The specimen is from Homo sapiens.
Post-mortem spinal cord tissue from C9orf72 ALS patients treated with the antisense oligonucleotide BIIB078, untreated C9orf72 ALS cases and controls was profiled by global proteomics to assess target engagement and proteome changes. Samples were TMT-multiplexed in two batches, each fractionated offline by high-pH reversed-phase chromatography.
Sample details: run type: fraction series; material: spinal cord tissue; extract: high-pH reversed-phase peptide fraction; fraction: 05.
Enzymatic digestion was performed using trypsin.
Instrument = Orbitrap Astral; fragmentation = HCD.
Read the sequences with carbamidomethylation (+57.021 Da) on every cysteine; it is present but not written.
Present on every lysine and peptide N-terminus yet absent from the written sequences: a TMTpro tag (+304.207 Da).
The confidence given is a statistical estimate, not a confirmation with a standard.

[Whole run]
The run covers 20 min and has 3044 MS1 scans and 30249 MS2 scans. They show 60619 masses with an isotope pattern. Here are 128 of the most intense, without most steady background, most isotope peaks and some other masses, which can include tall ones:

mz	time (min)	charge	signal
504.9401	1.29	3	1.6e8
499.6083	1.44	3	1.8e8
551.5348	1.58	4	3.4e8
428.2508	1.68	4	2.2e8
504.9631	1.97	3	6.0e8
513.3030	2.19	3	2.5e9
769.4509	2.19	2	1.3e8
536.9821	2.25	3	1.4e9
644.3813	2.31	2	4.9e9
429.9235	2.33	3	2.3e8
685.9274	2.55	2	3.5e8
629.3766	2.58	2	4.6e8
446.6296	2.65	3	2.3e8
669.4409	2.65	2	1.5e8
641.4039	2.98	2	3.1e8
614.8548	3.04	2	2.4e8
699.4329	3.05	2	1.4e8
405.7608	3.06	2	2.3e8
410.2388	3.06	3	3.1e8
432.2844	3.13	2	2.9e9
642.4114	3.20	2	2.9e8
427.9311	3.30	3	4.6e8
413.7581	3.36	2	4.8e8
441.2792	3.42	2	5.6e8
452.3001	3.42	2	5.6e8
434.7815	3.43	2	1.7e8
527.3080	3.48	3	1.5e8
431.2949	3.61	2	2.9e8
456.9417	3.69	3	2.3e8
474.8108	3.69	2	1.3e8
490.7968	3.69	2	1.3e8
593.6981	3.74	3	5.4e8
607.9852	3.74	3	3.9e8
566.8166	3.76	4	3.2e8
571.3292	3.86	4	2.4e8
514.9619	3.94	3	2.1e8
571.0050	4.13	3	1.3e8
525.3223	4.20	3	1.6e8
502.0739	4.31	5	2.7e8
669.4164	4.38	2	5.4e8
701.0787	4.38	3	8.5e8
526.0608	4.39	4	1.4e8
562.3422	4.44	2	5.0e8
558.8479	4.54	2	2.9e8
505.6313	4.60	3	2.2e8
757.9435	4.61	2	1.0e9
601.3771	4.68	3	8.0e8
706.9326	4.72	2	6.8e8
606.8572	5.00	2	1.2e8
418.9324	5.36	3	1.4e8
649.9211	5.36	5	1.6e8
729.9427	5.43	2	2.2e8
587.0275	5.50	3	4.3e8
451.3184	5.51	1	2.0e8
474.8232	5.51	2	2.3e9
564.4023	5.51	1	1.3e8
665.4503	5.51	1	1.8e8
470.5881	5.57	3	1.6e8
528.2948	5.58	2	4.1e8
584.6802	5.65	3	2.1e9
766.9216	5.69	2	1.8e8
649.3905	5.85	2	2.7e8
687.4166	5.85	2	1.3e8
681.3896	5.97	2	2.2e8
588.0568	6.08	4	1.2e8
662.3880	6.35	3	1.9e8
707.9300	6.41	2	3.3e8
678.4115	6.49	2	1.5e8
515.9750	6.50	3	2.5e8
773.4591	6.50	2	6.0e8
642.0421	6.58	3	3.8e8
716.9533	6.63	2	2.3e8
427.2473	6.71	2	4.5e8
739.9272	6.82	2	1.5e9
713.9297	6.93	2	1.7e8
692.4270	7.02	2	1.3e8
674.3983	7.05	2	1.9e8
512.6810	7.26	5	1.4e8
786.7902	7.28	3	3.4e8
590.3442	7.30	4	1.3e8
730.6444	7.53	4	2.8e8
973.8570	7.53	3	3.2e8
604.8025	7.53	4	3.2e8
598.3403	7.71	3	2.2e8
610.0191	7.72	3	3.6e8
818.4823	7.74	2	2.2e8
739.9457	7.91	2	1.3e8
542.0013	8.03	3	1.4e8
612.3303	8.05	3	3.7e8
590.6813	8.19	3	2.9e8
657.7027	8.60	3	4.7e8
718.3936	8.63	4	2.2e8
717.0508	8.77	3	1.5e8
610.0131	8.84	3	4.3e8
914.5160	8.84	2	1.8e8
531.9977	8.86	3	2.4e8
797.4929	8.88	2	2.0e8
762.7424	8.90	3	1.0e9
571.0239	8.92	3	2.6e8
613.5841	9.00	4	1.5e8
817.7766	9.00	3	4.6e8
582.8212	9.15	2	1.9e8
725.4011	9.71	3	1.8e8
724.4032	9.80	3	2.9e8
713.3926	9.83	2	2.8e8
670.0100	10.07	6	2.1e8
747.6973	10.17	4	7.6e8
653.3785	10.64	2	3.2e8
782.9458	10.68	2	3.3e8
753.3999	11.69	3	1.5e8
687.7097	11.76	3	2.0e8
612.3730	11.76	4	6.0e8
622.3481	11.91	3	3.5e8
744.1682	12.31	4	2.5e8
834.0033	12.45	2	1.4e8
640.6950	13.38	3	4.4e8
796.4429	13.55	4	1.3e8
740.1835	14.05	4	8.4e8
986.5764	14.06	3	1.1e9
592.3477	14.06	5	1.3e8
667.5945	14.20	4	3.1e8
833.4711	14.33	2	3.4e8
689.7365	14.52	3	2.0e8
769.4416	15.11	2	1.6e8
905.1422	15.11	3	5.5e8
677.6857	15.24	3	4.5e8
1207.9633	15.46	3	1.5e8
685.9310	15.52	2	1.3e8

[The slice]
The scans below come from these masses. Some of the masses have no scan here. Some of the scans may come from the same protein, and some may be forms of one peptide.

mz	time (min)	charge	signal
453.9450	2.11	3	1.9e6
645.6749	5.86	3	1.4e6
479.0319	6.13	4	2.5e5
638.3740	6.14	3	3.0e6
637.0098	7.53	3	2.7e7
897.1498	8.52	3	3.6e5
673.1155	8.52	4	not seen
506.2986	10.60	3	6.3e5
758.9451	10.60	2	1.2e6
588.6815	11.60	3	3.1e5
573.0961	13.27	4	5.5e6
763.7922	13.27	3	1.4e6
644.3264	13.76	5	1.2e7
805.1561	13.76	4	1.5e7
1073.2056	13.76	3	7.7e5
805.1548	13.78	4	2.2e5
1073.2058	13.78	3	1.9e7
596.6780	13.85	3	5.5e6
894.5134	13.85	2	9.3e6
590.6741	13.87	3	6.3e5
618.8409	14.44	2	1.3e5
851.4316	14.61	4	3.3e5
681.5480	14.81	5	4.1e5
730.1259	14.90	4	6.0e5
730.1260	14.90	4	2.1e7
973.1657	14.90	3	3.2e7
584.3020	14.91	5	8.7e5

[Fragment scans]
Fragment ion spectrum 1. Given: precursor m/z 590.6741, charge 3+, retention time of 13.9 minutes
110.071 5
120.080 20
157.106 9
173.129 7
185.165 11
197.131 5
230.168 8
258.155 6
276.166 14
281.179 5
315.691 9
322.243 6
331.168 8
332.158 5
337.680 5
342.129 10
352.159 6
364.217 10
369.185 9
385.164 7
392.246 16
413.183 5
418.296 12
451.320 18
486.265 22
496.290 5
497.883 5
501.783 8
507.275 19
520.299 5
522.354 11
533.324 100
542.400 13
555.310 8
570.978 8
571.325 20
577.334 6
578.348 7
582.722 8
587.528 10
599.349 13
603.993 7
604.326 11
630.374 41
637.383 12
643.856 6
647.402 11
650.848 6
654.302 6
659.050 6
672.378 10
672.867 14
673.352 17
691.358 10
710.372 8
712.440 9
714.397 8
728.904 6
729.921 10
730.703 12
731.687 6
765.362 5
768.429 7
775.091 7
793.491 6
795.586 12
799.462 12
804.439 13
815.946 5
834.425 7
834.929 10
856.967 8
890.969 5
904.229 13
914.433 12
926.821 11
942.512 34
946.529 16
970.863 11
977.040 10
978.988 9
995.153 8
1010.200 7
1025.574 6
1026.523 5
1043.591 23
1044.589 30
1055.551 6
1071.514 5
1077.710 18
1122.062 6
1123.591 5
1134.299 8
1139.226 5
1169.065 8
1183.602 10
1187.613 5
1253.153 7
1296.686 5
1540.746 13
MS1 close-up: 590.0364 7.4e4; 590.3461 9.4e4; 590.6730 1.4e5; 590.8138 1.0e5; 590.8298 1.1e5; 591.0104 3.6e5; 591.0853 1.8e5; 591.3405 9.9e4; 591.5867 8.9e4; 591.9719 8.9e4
Peak identities:
| m/z | ion |
|---|---|
| 276.166 | y(2) +TR |
| 486.265 | y(4) +VE(-18.01) |
| 599.349 | y(5) +I |
| 712.440 | y(6) +L |
| 799.462 | y(7) +S |
| 946.529 | y(8) +F |
| 1043.591 | y(9) +P |
| 418.296 | b(1) +L |
| 533.324 | b(2) +D |
| 630.374 | b(3) +P |
| 258.155 | y(2)-18 |
| 369.185 | y(3)-18 |
| 1025.574 | y(9)-18 |
| 332.158 | internal-PFS |
| 120.080 | imm(F) |
| 1044.589 | y(9)+i |
Rank 1: LDPPPFSLIVE(-18.01)TR
Confidence: tentative, 50%
Alternatives: LDPPPFSLIVET(-18.01)R, tentative, 40%
Protein: Synaptojanin-1 (SYNJ1, O43426)

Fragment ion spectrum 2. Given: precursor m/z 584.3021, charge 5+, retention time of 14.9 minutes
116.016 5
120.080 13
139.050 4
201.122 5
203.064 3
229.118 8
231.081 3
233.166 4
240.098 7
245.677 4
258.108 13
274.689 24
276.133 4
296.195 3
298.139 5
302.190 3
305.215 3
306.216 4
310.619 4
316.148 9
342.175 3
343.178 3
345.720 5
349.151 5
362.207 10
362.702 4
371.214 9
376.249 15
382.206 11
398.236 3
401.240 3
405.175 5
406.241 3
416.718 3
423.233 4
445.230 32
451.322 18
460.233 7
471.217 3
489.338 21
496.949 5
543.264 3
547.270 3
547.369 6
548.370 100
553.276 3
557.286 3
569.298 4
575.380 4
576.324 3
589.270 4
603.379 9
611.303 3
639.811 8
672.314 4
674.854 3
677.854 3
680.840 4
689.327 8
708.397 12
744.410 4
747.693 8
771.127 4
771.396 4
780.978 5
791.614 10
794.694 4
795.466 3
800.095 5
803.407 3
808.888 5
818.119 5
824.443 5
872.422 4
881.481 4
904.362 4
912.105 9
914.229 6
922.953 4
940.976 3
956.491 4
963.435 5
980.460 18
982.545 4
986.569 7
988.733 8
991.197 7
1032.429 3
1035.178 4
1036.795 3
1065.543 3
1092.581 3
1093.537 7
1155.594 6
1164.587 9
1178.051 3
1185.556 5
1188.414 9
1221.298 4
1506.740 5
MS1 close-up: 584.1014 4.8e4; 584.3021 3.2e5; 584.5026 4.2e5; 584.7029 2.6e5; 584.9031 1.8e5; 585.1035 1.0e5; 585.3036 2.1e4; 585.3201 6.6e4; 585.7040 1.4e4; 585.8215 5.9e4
Peak identities:
| m/z | ion |
|---|---|
| 451.322 | y(1) +K |
| 548.370 | y(2) +P |
| 274.689 | y(2)(2+) |
| 708.397 | y(3) +C |
| 376.249 | b(1) +A |
| 489.338 | b(2) +L |
| 603.379 | b(3) +N |
| 980.460 | b(6) +CCG |
| 1093.537 | b(7) +L |
| 1164.587 | b(8) +A |
| 1506.740 | b(12) |
| 963.435 | b(6)-17 |
| 575.380 | a(3) |
| 1065.543 | a(7) |
| 298.139 | internal-ISD-18 |
| 316.148 | internal-ISD |
| 405.175 | internal-EQF |
| 120.080 | imm(F) |
| 305.215 | tag ion |
Rank 1: ALNCCGLAGGVEQFISDICPK
Confidence: confident, 99%
Alternatives: none
Protein: CD9 antigen (CD9, P21926)

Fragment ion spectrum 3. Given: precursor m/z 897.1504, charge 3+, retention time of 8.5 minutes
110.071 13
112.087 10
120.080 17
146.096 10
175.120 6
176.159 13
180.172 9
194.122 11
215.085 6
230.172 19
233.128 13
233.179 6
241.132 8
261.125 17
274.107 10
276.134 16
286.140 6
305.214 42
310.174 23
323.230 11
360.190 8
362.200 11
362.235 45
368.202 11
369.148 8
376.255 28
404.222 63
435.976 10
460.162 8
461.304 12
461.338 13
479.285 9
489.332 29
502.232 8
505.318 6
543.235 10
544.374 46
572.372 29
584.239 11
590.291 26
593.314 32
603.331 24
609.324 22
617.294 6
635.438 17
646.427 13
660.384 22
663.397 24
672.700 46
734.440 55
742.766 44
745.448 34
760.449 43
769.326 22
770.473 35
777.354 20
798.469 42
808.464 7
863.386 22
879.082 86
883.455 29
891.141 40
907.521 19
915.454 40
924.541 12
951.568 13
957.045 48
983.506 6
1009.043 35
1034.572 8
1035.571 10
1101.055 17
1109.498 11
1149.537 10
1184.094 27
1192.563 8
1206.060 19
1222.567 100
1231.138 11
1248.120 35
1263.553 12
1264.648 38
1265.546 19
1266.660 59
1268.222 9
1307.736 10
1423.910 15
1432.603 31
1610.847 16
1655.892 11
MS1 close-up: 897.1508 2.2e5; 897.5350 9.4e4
Peak identities:
| m/z | ion |
|---|---|
| 175.120 | y(1) +R |
| 404.222 | y(4) +AAS |
| 590.291 | y(6) +AD |
| 863.386 | y(9) +SGE |
| 1222.567 | y(12) +PYV |
| 1101.055 | y(18)(2+) |
| 376.255 | b(1) +A |
| 489.332 | b(2) +I |
| 760.449 | b(5) +GDV |
| 907.521 | b(6) +F |
| 1035.571 | b(7) +Q |
| 734.440 | b(8)(2+) +K |
| 502.232 | y(5)-17 |
| 883.455 | y(14)-17(2+) |
| 461.338 | a(2) |
| 891.141 | precursor-18(3+) |
| 286.140 | internal-IGD |
| 360.190 | internal-PYV |
| 112.087 | imm(R-17) |
| 120.080 | imm(F) |
| 305.214 | tag ion |
Rank 1: AIGDVFQKPYVSGEADAASR
Confidence: confident, 99%
Alternatives: none
Protein: Protein phosphatase 1F (PPM1F, P49593)

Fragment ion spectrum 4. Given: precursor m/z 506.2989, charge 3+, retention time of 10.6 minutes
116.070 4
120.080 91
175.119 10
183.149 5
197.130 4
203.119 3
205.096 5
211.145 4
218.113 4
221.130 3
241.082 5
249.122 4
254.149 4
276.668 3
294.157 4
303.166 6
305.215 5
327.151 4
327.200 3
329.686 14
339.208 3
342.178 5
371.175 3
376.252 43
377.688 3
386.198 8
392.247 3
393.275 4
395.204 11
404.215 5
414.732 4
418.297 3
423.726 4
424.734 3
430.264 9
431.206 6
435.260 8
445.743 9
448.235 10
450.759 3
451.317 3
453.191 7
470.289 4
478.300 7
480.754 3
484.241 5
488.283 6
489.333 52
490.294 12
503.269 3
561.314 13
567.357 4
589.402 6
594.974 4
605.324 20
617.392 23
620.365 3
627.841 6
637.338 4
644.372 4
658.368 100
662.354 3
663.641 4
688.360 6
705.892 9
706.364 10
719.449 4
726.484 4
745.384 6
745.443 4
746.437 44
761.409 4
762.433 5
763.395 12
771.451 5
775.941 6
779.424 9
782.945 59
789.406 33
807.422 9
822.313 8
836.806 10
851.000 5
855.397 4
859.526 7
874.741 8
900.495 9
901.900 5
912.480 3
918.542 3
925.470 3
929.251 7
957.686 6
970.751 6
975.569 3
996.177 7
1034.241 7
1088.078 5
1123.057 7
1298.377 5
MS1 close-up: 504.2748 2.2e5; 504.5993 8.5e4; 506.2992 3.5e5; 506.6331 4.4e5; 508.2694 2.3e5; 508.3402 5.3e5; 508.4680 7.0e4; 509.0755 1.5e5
Peak identities:
| m/z | ion |
|---|---|
| 175.119 | y(1) +R |
| 448.235 | y(3) +CL |
| 561.314 | y(4) +L |
| 658.368 | y(5) +P |
| 329.686 | y(5)(2+) |
| 771.451 | y(6) +L |
| 900.495 | y(7) +E |
| 450.759 | y(7)(2+) |
| 376.252 | b(1) +A |
| 489.333 | b(2) +L |
| 617.392 | b(3) +Q |
| 746.437 | b(4) +E |
| 859.526 | b(5) +L |
| 431.206 | y(3)-17 |
| 589.402 | a(3) |
| 371.175 | internal-PLC |
| 305.215 | tag ion |
Rank 1: ALQELPLCLR
Confidence: confident, 99%
Alternatives: none
Protein: Cell death regulator Aven (AVEN, Q9NQS1)

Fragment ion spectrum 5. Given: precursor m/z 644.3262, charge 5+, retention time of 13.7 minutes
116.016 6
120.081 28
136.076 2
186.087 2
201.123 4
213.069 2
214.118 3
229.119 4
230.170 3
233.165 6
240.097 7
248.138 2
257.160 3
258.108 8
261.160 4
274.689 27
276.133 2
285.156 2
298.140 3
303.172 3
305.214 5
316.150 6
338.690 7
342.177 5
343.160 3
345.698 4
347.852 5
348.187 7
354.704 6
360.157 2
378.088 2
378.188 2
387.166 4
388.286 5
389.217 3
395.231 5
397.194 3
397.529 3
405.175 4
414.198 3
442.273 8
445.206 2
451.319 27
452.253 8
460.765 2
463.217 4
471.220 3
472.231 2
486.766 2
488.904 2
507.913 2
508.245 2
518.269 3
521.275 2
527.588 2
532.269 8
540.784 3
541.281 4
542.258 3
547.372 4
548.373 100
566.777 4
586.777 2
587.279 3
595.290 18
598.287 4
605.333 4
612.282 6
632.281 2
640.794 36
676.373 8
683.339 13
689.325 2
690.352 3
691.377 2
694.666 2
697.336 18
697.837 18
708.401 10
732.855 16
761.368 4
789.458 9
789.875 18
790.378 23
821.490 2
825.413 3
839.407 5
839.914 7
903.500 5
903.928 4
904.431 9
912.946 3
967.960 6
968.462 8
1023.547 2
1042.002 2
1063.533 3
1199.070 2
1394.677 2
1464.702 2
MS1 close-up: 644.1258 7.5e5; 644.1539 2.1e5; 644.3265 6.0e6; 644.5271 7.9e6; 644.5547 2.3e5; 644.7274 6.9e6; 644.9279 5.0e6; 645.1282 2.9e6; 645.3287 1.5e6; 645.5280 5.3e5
Compared with scan 2, this peptide measures about 300.12 Da heavier. Recurring here: scan 2's y(1), y(2), y(2)(2+) and y(3). Shifted by that mass: scan 2's b(1) to 676.373 (b(3) here), b(2) to 789.458 (b(4) here), b(3) to 903.500 (b(5) here), b(8) to 1464.702 (b(10) here).
Peak identities:
| m/z | ion |
|---|---|
| 451.319 | y(1) +K |
| 548.373 | y(2) +P |
| 274.689 | y(2)(2+) |
| 708.401 | y(3) +C |
| 354.704 | y(3)(2+) |
| 821.490 | y(4) +I |
| 1023.547 | y(6) +SD |
| 442.273 | b(1) +H |
| 605.333 | b(2) +Y |
| 303.172 | b(2)(2+) |
| 676.373 | b(3) +A |
| 338.690 | b(3)(2+) |
| 789.458 | b(4) +L |
| 395.231 | b(4)(2+) |
| 903.500 | b(5) +N |
| 452.253 | b(5)(2+) |
| 1063.533 | b(6) +C |
| 532.269 | b(6)(2+) |
| 612.282 | b(7)(2+) +C |
| 640.794 | b(8)(2+) +G |
| 697.336 | b(9)(2+) +L |
| 1464.702 | b(10) +A |
| 732.855 | b(10)(2+) |
| 761.368 | b(11)(2+) +G |
| 789.875 | b(12)(2+) +G |
| 839.407 | b(13)(2+) +V |
| 903.928 | b(14)(2+) +E |
| 967.960 | b(15)(2+) +Q |
| 1199.070 | b(19)(2+) |
| 691.377 | y(3)-17 |
| 632.281 | b(8)-17(2+) |
| 186.087 | internal-AGG |
| 201.123 | internal-IS |
| 214.118 | internal-GGV |
| 229.119 | internal-VE |
| 233.165 | internal-FI-28 |
| 240.097 | internal-EQ-18 |
| 248.138 | internal-QF-28 |
| 258.108 | internal-EQ |
| 261.160 | internal-FI |
| 276.133 | internal-QF |
| 285.156 | internal-AGGV |
| 298.140 | internal-ISD-18 |
| 316.150 | internal-ISD |
| 343.160 | internal-GGVE |
| 378.088 | internal-CCG |
| 387.166 | internal-EQF-18 |
| 389.217 | internal-QFI |
| 405.175 | internal-EQF |
| 414.198 | internal-GVEQ |
| 463.217 | internal-FISD |
| 120.081 | imm(F) |
| 136.076 | imm(Y) |
| 305.214 | tag ion |
| 697.837 | b(9)(2+)+i |
| 790.378 | b(12)(2+)+i |
| 839.914 | b(13)(2+)+i |
| 904.431 | b(14)(2+)+i |
| 968.462 | b(15)(2+)+i |
Rank 1: HYALNCCGLAGGVEQFISDICPK
Confidence: confident, 99%
Alternatives: none
Protein: CD9 antigen (CD9, P21926)

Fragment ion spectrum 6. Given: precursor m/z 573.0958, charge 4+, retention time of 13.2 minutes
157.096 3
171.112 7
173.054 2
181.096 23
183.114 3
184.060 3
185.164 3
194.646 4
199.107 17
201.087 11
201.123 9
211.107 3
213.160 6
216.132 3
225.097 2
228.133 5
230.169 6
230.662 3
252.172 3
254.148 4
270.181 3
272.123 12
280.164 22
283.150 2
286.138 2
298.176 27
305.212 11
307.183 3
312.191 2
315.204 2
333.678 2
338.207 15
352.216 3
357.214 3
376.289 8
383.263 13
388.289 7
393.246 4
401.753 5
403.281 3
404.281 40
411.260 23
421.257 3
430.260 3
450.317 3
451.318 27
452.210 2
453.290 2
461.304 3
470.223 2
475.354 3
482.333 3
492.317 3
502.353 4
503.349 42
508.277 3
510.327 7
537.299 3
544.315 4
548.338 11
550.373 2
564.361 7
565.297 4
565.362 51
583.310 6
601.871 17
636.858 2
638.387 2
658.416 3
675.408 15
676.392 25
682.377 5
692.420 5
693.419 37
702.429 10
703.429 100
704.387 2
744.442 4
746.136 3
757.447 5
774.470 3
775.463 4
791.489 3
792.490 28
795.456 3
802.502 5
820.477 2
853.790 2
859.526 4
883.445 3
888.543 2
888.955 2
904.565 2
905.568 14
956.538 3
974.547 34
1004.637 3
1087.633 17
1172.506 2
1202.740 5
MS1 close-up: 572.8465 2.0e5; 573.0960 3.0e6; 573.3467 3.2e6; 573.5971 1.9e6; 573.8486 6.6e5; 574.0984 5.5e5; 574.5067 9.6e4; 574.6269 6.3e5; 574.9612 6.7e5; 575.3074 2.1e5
Peak identities:
| m/z | ion |
|---|---|
| 451.318 | y(1) +K |
| 565.362 | y(2) +N |
| 693.419 | y(3) +Q |
| 792.490 | y(4) +V |
| 905.568 | y(5) +L |
| 453.290 | y(5)(2+) |
| 1004.637 | y(6) +V |
| 1202.740 | y(8) +PT |
| 601.871 | y(8)(2+) |
| 658.416 | y(9)(2+) +I |
| 744.442 | y(11)(2+) +GD |
| 404.281 | b(1) +V |
| 503.349 | b(2) +V |
| 703.429 | b(4) +AE |
| 802.502 | b(5) +V |
| 859.526 | b(6) +G |
| 974.547 | b(7) +D |
| 1087.633 | b(8) +I |
| 548.338 | y(2)-17 |
| 675.408 | y(3)-18 |
| 676.392 | y(3)-17 |
| 775.463 | y(4)-17 |
| 888.543 | y(5)-17 |
| 956.538 | b(7)-18 |
| 376.289 | a(1) |
| 475.354 | a(2) |
| 157.096 | internal-VG |
| 171.112 | internal-VA |
| 173.054 | internal-GD |
| 181.096 | internal-PT-18 |
| 183.114 | internal-TV-18 |
| 185.164 | internal-VL-28 |
| 199.107 | internal-PT |
| 201.087 | internal-AE |
| 201.123 | internal-TV |
| 213.160 | internal-VL |
| 228.133 | internal-VQ |
| 272.123 | internal-VGD |
| 280.164 | internal-PTV-18 |
| 286.138 | internal-EVG |
| 298.176 | internal-PTV |
| 312.191 | internal-IPT |
| 411.260 | internal-IPTV |
| 510.327 | internal-PTVLV |
| 638.387 | internal-PTVLVQ |
| 305.212 | tag ion |
Rank 1: VVAEVGDIPTVLVQNK
Confidence: confident, 99%
Alternatives: none
Protein: Ras-related protein Rab-23 (RAB23, Q9ULC3)

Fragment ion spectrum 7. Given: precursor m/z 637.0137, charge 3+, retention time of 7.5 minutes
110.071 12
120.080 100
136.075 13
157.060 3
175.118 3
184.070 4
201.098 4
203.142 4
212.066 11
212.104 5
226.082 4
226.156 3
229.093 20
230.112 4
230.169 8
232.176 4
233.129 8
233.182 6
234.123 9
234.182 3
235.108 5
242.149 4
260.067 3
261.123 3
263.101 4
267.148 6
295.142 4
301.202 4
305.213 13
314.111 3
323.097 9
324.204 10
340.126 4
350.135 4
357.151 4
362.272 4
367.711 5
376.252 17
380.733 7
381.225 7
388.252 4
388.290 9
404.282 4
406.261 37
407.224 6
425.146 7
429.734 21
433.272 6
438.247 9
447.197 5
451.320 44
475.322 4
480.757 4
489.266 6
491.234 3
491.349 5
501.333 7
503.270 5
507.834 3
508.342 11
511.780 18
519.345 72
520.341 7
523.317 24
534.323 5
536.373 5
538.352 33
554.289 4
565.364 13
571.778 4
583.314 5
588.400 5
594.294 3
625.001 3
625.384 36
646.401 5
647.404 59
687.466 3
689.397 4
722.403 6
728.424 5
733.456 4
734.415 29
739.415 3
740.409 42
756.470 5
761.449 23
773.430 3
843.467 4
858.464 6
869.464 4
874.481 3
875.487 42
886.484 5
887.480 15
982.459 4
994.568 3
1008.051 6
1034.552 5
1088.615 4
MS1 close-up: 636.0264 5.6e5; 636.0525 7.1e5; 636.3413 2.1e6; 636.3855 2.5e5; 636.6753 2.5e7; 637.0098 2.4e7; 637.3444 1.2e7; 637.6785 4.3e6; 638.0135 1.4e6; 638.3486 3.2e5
Peak identities:
| m/z | ion |
|---|---|
| 451.320 | y(1) +K |
| 538.352 | y(2) +S |
| 625.384 | y(3) +S |
| 740.409 | y(4) +D |
| 887.480 | y(5) +F |
| 1034.552 | y(6) +F |
| 406.261 | b(1) +T |
| 519.345 | b(2) +I |
| 647.404 | b(3) +Q |
| 761.449 | b(4) +N |
| 875.487 | b(5) +N |
| 520.341 | y(2)-18 |
| 722.403 | y(4)-18 |
| 869.464 | y(5)-18 |
| 501.333 | b(2)-18 |
| 858.464 | b(5)-17 |
| 491.349 | a(2) |
| 733.456 | a(4) |
| 201.098 | internal-NN-28 |
| 229.093 | internal-NN |
| 235.108 | internal-FD-28 |
| 242.149 | internal-IQ |
| 263.101 | internal-FD |
| 267.148 | internal-FF-28 |
| 295.142 | internal-FF |
| 350.135 | internal-FDS |
| 357.151 | internal-QNN |
| 120.080 | imm(F) |
| 305.213 | tag ion |
Rank 1: TIQNNFFDSSK
Confidence: confident, 99%
Alternatives: none
Protein: Synaptojanin-1 (SYNJ1, O43426)

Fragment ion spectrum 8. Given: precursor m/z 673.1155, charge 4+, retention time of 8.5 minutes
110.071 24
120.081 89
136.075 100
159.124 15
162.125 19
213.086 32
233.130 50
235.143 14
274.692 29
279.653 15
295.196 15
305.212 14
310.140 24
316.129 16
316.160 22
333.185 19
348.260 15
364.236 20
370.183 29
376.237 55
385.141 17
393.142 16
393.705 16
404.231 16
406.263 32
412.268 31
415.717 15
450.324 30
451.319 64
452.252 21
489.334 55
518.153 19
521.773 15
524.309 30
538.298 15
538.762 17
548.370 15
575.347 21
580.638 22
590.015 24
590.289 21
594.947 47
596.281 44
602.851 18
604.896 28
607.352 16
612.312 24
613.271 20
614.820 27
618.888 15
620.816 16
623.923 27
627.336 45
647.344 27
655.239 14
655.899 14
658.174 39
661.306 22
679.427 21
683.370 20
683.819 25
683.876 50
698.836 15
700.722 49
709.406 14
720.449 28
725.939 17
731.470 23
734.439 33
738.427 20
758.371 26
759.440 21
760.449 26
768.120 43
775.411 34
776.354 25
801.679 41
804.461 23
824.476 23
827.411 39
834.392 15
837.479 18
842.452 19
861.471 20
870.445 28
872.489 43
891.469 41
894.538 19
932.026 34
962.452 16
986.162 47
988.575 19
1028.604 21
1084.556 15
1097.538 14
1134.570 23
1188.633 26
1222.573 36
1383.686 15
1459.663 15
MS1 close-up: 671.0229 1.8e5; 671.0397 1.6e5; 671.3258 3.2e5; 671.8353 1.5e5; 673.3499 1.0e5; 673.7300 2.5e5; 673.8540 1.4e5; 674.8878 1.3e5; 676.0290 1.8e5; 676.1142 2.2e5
The same neutral mass as scan 3, in a different charge state and at about the same time. Recurring here: scan 3's b(2), b(5), b(8)(2+), y(4), y(6) and y(12).
Peak identities:
| m/z | ion |
|---|---|
| 333.185 | y(3) +ASR |
| 404.231 | y(4) +A |
| 590.289 | y(6) +AD |
| 776.354 | y(8) +GE |
| 962.452 | y(10) +VS |
| 1222.573 | y(12) +PY |
| 489.334 | b(2) +AI |
| 760.449 | b(5) +GDV |
| 734.439 | b(8)(2+) +FQK |
| 316.160 | y(3)-17 |
| 725.939 | b(8)-17(2+) |
| 348.260 | a(1) |
| 120.081 | imm(F) |
| 136.075 | imm(Y) |
| 305.212 | tag ion |
Rank 1: AIGDVFQKPYVSGEADAASR
Confidence: fairly confident, 90%
Alternatives: none
Protein: Protein phosphatase 1F (PPM1F, P49593)

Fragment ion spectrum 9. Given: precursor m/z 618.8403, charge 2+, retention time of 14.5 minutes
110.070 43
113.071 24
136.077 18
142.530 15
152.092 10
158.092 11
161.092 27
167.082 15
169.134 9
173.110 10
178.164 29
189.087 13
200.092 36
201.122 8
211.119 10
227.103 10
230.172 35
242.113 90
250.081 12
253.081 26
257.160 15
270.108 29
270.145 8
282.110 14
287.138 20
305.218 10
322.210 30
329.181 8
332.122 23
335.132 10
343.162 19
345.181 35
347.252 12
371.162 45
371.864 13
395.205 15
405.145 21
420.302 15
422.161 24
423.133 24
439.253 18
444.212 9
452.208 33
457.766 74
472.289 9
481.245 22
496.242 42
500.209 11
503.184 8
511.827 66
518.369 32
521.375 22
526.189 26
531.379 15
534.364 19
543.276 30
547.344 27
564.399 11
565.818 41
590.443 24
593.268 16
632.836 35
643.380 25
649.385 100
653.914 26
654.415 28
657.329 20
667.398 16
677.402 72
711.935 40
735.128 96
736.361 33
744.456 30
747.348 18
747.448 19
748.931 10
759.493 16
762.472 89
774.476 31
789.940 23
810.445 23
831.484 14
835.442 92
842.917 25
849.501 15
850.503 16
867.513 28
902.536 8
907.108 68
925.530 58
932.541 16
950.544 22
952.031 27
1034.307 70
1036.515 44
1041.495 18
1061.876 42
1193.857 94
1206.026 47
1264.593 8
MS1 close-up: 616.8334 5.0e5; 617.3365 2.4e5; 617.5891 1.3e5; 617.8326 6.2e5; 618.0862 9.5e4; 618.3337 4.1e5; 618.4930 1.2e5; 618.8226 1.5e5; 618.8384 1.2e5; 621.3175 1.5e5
Peak identities: none made
Rank 1: none found

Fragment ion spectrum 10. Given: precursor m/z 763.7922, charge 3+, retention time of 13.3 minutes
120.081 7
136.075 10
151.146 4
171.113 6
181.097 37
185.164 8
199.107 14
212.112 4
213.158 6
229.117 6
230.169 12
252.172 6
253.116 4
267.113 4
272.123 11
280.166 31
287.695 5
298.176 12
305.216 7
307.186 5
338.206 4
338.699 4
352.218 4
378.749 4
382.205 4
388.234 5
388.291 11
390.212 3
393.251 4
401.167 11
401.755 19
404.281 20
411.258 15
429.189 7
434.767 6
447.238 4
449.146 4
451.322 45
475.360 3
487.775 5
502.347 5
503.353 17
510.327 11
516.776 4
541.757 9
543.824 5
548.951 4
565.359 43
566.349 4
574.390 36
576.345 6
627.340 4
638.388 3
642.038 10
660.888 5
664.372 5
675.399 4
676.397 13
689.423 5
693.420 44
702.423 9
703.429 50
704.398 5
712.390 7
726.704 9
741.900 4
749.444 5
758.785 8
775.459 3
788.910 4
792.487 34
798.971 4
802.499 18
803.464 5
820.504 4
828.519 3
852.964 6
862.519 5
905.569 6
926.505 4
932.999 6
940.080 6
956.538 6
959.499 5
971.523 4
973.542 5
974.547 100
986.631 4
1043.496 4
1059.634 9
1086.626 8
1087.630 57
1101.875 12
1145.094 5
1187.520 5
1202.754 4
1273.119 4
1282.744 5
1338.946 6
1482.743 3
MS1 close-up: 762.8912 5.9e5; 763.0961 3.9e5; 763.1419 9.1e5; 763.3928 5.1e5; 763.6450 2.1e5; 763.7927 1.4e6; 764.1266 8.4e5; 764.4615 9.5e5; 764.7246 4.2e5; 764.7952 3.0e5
Same neutral mass as scan 6, in a different charge state and at about the same time. Shared peaks include scan 6's b(7), b(8), y(1), y(2), y(3), y(4), y(5) and y(8).
Peak identities:
| m/z | ion |
|---|---|
| 451.322 | y(1) +K |
| 565.359 | y(2) +N |
| 693.420 | y(3) +Q |
| 792.487 | y(4) +V |
| 905.569 | y(5) +L |
| 1202.754 | y(8) +PTV |
| 404.281 | b(1) +V |
| 503.353 | b(2) +V |
| 574.390 | b(3) +A |
| 703.429 | b(4) +E |
| 802.499 | b(5) +V |
| 974.547 | b(7) +GD |
| 1087.630 | b(8) +I |
| 676.397 | y(3)-17 |
| 338.699 | y(3)-17(2+) |
| 775.459 | y(4)-17 |
| 388.234 | y(4)-17(2+) |
| 956.538 | b(7)-18 |
| 475.360 | a(2) |
| 1059.634 | a(8) |
| 171.113 | internal-VA |
| 181.097 | internal-PT-18 |
| 185.164 | internal-VL-28 |
| 199.107 | internal-PT |
| 213.158 | internal-VL |
| 229.117 | internal-EV |
| 272.123 | internal-VGD |
| 280.166 | internal-PTV-18 |
| 298.176 | internal-PTV |
| 401.167 | internal-EVGD |
| 411.258 | internal-IPTV |
| 510.327 | internal-PTVLV |
| 638.388 | internal-PTVLVQ |
| 305.216 | tag ion |
Rank 1: VVAEVGDIPTVLVQNK
Confidence: confident, 99%
Alternatives: none
Protein: Ras-related protein Rab-23 (RAB23, Q9ULC3)

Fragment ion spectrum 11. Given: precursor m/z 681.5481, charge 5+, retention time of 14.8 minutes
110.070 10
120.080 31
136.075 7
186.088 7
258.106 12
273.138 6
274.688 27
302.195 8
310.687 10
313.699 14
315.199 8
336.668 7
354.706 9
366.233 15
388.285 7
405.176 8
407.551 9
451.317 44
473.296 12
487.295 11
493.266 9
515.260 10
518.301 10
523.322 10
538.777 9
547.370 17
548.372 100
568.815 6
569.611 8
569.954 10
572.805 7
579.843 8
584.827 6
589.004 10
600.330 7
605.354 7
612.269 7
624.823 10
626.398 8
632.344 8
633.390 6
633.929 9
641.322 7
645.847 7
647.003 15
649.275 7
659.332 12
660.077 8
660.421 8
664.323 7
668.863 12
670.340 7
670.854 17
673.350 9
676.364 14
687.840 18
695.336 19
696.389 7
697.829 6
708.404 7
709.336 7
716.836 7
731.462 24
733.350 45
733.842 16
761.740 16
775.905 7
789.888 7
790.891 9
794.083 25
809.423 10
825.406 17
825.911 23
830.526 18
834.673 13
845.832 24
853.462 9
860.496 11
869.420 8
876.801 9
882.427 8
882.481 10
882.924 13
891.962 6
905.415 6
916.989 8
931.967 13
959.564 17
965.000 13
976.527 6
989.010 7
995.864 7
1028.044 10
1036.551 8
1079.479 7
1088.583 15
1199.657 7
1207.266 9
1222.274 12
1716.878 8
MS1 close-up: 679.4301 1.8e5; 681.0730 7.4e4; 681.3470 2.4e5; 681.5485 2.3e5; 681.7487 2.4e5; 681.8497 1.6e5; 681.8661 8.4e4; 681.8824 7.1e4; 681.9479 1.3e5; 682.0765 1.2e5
Peak identities:
| m/z | ion |
|---|---|
| 451.317 | y(1) +K |
| 548.372 | y(2) +P |
| 274.688 | y(2)(2+) |
| 708.404 | y(3) +C |
| 354.706 | y(3)(2+) |
| 568.815 | y(7)(2+) |
| 626.398 | b(3) +AIH |
| 313.699 | b(3)(2+) |
| 860.496 | b(5) +YA |
| 487.295 | b(6)(2+) +L |
| 624.823 | b(8)(2+) +N(+0.98)C |
| 733.350 | b(10)(2+) +CG |
| 789.888 | b(11)(2+) +L |
| 825.406 | b(12)(2+) +A |
| 882.427 | b(14)(2+) +GG |
| 931.967 | b(15)(2+) +V |
| 989.010 | y(16)-18(2+) |
| 186.088 | internal-AGG |
| 405.176 | internal-EQF |
| 110.070 | imm(H) |
| 120.080 | imm(F) |
| 136.075 | imm(Y) |
| 825.911 | b(12)(2+)+i |
| 882.924 | b(14)(2+)+i |
Rank 1: AIHYALN(+0.98)CCGLAGGVEQFISDICPK selected as M+1
Confidence: tentative, 55%
Alternatives: none
Protein: CD9 antigen (CD9, P21926), if the peptide is right

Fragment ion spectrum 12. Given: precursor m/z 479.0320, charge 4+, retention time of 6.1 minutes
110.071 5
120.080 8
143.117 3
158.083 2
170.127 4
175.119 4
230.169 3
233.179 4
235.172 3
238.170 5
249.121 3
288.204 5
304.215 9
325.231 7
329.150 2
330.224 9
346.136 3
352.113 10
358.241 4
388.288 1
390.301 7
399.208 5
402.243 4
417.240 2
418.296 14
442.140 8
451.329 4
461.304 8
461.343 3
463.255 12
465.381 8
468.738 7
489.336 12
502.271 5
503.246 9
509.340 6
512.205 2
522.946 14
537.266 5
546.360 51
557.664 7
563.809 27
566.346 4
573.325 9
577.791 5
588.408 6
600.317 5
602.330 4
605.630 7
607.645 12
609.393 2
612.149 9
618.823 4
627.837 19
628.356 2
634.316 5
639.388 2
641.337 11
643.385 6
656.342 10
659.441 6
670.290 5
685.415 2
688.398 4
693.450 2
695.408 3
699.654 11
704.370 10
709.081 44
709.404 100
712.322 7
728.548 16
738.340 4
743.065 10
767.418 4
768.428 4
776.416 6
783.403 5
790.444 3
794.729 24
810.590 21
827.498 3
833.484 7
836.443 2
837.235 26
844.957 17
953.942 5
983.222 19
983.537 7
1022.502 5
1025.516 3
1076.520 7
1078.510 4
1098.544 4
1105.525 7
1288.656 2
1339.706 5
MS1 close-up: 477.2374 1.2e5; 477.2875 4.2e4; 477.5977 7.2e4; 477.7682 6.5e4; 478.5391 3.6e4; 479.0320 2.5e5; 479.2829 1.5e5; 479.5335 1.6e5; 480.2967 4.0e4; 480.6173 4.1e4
Peak identities:
| m/z | ion |
|---|---|
| 175.119 | y(1) +R |
| 304.215 | y(2)(2+) +K |
| 563.809 | y(6)(2+) |
| 627.837 | y(7)(2+) +Q |
| 418.296 | b(1) +L |
| 489.336 | b(2) +A |
| 546.360 | b(3) +G |
| 659.441 | b(4) +I |
| 833.484 | y(4)-17 |
| 417.240 | y(4)-17(2+) |
| 704.370 | y(9)-17(2+) |
| 390.301 | a(1) |
| 461.343 | a(2) |
| 120.080 | imm(F) |
Rank 1: LAGIQEFQDKR
Confidence: confident, 99%
Alternatives: none
Protein: Synaptojanin-1 (SYNJ1, O43426)

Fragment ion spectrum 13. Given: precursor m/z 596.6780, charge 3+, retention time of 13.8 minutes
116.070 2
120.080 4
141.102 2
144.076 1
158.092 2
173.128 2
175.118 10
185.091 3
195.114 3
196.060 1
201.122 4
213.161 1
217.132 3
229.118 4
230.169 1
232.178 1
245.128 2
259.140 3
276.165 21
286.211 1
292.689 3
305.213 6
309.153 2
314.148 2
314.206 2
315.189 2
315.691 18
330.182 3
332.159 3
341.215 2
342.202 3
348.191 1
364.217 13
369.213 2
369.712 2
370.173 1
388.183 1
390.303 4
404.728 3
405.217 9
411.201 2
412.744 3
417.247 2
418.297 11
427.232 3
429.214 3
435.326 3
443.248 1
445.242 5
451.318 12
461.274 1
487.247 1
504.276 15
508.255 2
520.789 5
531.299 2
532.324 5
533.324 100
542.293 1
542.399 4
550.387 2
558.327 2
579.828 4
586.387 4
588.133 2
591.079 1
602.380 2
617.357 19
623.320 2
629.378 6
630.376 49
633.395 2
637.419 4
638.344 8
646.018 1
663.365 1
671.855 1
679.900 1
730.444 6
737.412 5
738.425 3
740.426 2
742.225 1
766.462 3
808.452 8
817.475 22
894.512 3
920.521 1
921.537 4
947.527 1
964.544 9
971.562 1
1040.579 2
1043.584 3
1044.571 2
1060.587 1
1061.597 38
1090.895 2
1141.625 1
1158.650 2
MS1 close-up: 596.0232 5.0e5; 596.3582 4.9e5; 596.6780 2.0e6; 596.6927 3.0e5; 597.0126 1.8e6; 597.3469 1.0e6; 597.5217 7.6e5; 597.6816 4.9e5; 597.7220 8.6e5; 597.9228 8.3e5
Peak identities:
| m/z | ion |
|---|---|
| 175.118 | y(1) +R |
| 276.165 | y(2) +T |
| 504.276 | y(4) +VE |
| 617.357 | y(5) +I |
| 730.444 | y(6) +L |
| 817.475 | y(7) +S |
| 964.544 | y(8) +F |
| 1061.597 | y(9) +P |
| 531.299 | y(9)(2+) |
| 1158.650 | y(10) +P |
| 579.828 | y(10)(2+) |
| 418.297 | b(1) +L |
| 533.324 | b(2) +D |
| 630.376 | b(3) +P |
| 158.092 | y(1)-17 |
| 259.140 | y(2)-17 |
| 388.183 | y(3)-17 |
| 487.247 | y(4)-17 |
| 1043.584 | y(9)-18 |
| 1044.571 | y(9)-17 |
| 1141.625 | y(10)-17 |
| 1040.579 | b(7)-18 |
| 390.303 | a(1) |
| 602.380 | a(3) |
| 894.512 | precursor(2+) |
| 173.128 | internal-SL-28 |
| 195.114 | internal-PP |
| 201.122 | internal-SL |
| 213.161 | internal-IV |
| 217.132 | internal-PF-28 |
| 229.118 | internal-VE |
| 245.128 | internal-PF |
| 314.148 | internal-PFS-18 |
| 314.206 | internal-SLI |
| 330.182 | internal-FSL-18 |
| 332.159 | internal-PFS |
| 342.202 | internal-IVE |
| 348.191 | internal-FSL |
| 429.214 | internal-PPFS |
| 443.248 | internal-IVET |
| 445.242 | internal-PFSL |
| 461.274 | internal-FSLI |
| 542.293 | internal-PPFSL |
| 558.327 | internal-PFSLI |
| 120.080 | imm(F) |
| 305.213 | tag ion |
Rank 1: LDPPPFSLIVETR
Confidence: confident, 99%
Alternatives: none
Protein: Synaptojanin-1 (SYNJ1, O43426)

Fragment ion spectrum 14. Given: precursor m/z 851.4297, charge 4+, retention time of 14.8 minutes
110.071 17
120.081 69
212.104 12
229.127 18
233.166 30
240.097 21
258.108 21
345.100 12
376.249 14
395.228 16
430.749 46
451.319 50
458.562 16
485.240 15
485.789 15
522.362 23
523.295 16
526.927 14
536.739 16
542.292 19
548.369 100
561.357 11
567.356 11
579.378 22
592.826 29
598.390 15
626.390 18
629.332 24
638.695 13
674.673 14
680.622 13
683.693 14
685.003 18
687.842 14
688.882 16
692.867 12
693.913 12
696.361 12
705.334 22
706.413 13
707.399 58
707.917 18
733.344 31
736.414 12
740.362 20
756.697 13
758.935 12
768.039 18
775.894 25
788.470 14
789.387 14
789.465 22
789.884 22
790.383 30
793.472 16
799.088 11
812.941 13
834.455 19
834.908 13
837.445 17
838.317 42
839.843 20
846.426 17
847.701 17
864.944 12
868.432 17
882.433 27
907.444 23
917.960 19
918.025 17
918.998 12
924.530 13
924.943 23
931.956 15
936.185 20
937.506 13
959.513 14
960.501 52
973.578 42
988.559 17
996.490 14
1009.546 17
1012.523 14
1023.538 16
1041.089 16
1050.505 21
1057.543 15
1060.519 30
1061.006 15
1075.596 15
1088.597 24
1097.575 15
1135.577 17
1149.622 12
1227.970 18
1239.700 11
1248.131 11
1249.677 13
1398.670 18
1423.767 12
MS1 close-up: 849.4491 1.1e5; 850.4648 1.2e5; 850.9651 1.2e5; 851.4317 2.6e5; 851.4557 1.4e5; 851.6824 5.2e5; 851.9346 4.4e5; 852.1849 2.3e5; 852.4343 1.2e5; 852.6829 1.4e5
Relative to scan 5, the neutral mass is about 185.10 Da heavier. The peaks in common include scan 5's y(1), y(2) and y(6). Shifted by that mass, divided by the ion's charge: that scan's b(5) to 1088.597 (b(7) here), b(8)(2+) to 733.344 (b(10)(2+) here), b(9)(2+) to 789.884 (b(11)(2+) here), b(12)(2+) to 882.433 (b(14)(2+) here), b(13)(2+) to 931.956 (b(15)(2+) here).
Peak identities:
| m/z | ion |
|---|---|
| 451.319 | y(1) +K |
| 548.369 | y(2) +P |
| 1023.538 | y(6) |
| 376.249 | b(1) +A |
| 626.390 | b(3) +IH |
| 789.465 | b(4) +Y |
| 395.228 | b(4)(2+) |
| 430.749 | b(5)(2+) +A |
| 973.578 | b(6) +L |
| 1088.597 | b(7) +N(+0.98) |
| 733.344 | b(10)(2+) +CCG |
| 789.884 | b(11)(2+) +L |
| 882.433 | b(14)(2+) +AGG |
| 931.956 | b(15)(2+) +V |
| 996.490 | b(16)(2+) +E |
| 1060.519 | b(17)(2+) +Q |
| 960.501 | y(15)-18(2+) |
| 598.390 | a(3) |
| 110.071 | imm(H) |
| 120.081 | imm(F) |
| 790.383 | b(11)(2+)+i |
Rank 1: AIHYALN(+0.98)CCGLAGGVEQFISDICPK
Confidence: confident, 98%
Alternatives: none
Protein: CD9 antigen (CD9, P21926)

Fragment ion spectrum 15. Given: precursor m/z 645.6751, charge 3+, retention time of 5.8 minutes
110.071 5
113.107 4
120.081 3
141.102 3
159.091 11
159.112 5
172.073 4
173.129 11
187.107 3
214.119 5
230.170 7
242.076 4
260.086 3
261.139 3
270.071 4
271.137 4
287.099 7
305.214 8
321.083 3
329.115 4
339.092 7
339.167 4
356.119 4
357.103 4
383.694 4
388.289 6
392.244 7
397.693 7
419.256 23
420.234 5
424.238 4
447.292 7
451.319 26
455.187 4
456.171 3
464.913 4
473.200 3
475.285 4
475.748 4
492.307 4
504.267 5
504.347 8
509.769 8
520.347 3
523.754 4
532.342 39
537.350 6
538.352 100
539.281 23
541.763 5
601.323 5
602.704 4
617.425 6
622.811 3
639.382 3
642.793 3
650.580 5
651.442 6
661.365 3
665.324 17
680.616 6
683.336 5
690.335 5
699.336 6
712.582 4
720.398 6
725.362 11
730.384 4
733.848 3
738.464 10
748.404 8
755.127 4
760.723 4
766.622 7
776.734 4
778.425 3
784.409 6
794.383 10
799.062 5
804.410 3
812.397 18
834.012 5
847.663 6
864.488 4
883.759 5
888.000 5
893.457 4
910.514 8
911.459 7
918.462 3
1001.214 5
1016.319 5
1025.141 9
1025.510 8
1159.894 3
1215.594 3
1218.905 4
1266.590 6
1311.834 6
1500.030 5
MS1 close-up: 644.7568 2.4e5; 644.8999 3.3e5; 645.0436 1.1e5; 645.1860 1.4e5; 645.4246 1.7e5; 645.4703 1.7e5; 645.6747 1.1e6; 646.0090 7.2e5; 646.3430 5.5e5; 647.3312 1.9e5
Peak identities:
| m/z | ion |
|---|---|
| 451.319 | y(1) +K |
| 538.352 | y(2) +S |
| 651.442 | y(3) +I |
| 738.464 | y(4) +S |
| 910.514 | y(6) +GD |
| 392.244 | b(1) +S |
| 539.281 | b(2) +M(+15.99) |
| 725.362 | b(3) +W |
| 812.397 | b(4) +S |
| 911.459 | b(5) +V |
| 1025.510 | b(6) +N |
| 520.347 | y(2)-18 |
| 504.267 | y(7)-17(2+) |
| 475.285 | b(2)-64 |
| 661.365 | b(3)-64 |
| 794.383 | b(4)-18 |
| 893.457 | b(5)-18 |
| 1266.590 | b(9)-18 |
| 242.076 | internal-GDS-18 |
| 260.086 | internal-GDS |
| 271.137 | internal-VNG |
| 287.099 | internal-NGD |
| 159.091 | imm(W) |
| 305.214 | tag ion |
Rank 1: SM(+15.99)WSVNGDSISK
Confidence: confident, 99%
Alternatives: none
Protein: Synaptojanin-1 (SYNJ1, O43426)

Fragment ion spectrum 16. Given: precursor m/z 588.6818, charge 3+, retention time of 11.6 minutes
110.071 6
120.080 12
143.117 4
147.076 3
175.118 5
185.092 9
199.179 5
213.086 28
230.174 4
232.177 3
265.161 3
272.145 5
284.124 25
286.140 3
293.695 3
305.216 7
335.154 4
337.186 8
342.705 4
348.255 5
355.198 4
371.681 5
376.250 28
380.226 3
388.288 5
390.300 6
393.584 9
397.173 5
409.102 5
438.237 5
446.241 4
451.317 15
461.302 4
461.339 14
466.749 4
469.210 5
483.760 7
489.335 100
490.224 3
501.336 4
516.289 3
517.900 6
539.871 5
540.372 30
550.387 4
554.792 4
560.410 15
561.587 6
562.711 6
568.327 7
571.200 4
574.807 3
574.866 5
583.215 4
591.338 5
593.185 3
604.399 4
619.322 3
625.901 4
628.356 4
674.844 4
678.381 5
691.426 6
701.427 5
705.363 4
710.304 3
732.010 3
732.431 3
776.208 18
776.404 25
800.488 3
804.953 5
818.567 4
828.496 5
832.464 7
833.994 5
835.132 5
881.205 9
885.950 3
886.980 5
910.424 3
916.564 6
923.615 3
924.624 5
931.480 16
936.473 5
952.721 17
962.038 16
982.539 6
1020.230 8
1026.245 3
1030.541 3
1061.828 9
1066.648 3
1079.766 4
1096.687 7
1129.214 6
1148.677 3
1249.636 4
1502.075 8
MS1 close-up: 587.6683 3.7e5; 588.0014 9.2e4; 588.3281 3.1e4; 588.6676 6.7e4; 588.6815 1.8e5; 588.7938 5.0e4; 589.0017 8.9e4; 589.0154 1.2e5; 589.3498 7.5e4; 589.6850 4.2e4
Peak identities: none made
Rank 1: unknown

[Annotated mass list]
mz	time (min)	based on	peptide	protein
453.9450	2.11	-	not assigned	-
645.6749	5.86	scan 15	SM(+15.99)WSVNGDSISK	SYNJ1
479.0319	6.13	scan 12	LAGIQEFQDKR	SYNJ1
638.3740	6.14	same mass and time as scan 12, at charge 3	LAGIQEFQDKR	SYNJ1
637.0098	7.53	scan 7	TIQNNFFDSSK	SYNJ1
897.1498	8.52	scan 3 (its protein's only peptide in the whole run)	AIGDVFQKPYVSGEADAASR	PPM1F (rests on one peptide)
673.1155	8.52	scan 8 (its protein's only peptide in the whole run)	AIGDVFQKPYVSGEADAASR	PPM1F (rests on one peptide)
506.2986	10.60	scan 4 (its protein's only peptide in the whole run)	ALQELPLCLR	AVEN (rests on one peptide)
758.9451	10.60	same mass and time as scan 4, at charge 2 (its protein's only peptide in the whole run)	ALQELPLCLR	AVEN (rests on one peptide)
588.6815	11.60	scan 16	not assigned	-
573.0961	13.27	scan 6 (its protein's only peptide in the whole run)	VVAEVGDIPTVLVQNK	RAB23 (rests on one peptide)
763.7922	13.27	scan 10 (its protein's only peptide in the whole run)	VVAEVGDIPTVLVQNK	RAB23 (rests on one peptide)
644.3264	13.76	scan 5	HYALNCCGLAGGVEQFISDICPK	CD9
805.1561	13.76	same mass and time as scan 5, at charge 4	HYALNCCGLAGGVEQFISDICPK	CD9
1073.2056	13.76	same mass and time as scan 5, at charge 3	HYALNCCGLAGGVEQFISDICPK	CD9
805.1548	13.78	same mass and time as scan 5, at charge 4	HYALNCCGLAGGVEQFISDICPK	CD9
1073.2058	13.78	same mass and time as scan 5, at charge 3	HYALNCCGLAGGVEQFISDICPK	CD9
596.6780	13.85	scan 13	LDPPPFSLIVETR	SYNJ1
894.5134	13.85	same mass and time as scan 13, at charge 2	LDPPPFSLIVETR	SYNJ1
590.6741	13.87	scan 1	LDPPPFSLIVE(-18.01)TR (site uncertain)	SYNJ1
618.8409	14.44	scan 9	not assigned	-
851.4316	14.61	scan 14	AIHYALN(+0.98)CCGLAGGVEQFISDICPK	CD9
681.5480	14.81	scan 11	AIHYALN(+0.98)CCGLAGGVEQFISDICPK selected as M+1 (uncertain)	CD9, if the peptide is right
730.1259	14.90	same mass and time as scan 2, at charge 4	ALNCCGLAGGVEQFISDICPK	CD9
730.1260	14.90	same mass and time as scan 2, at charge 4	ALNCCGLAGGVEQFISDICPK	CD9
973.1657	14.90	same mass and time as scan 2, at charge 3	ALNCCGLAGGVEQFISDICPK	CD9
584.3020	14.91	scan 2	ALNCCGLAGGVEQFISDICPK	CD9

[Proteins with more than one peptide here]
- Scans 1, 7, 12, 13 and 15: 4 peptides of Synaptojanin-1 (SYNJ1, O43426). These scans cover residues 13-25, 427-438, 462-472 and 568-578 of its 1573 residues.
- Scans 2, 5 and 14: 3 peptides of CD9 antigen (CD9, P21926). These scans cover residues 145-169 of its 228 residues. Scan 11 may belong here too.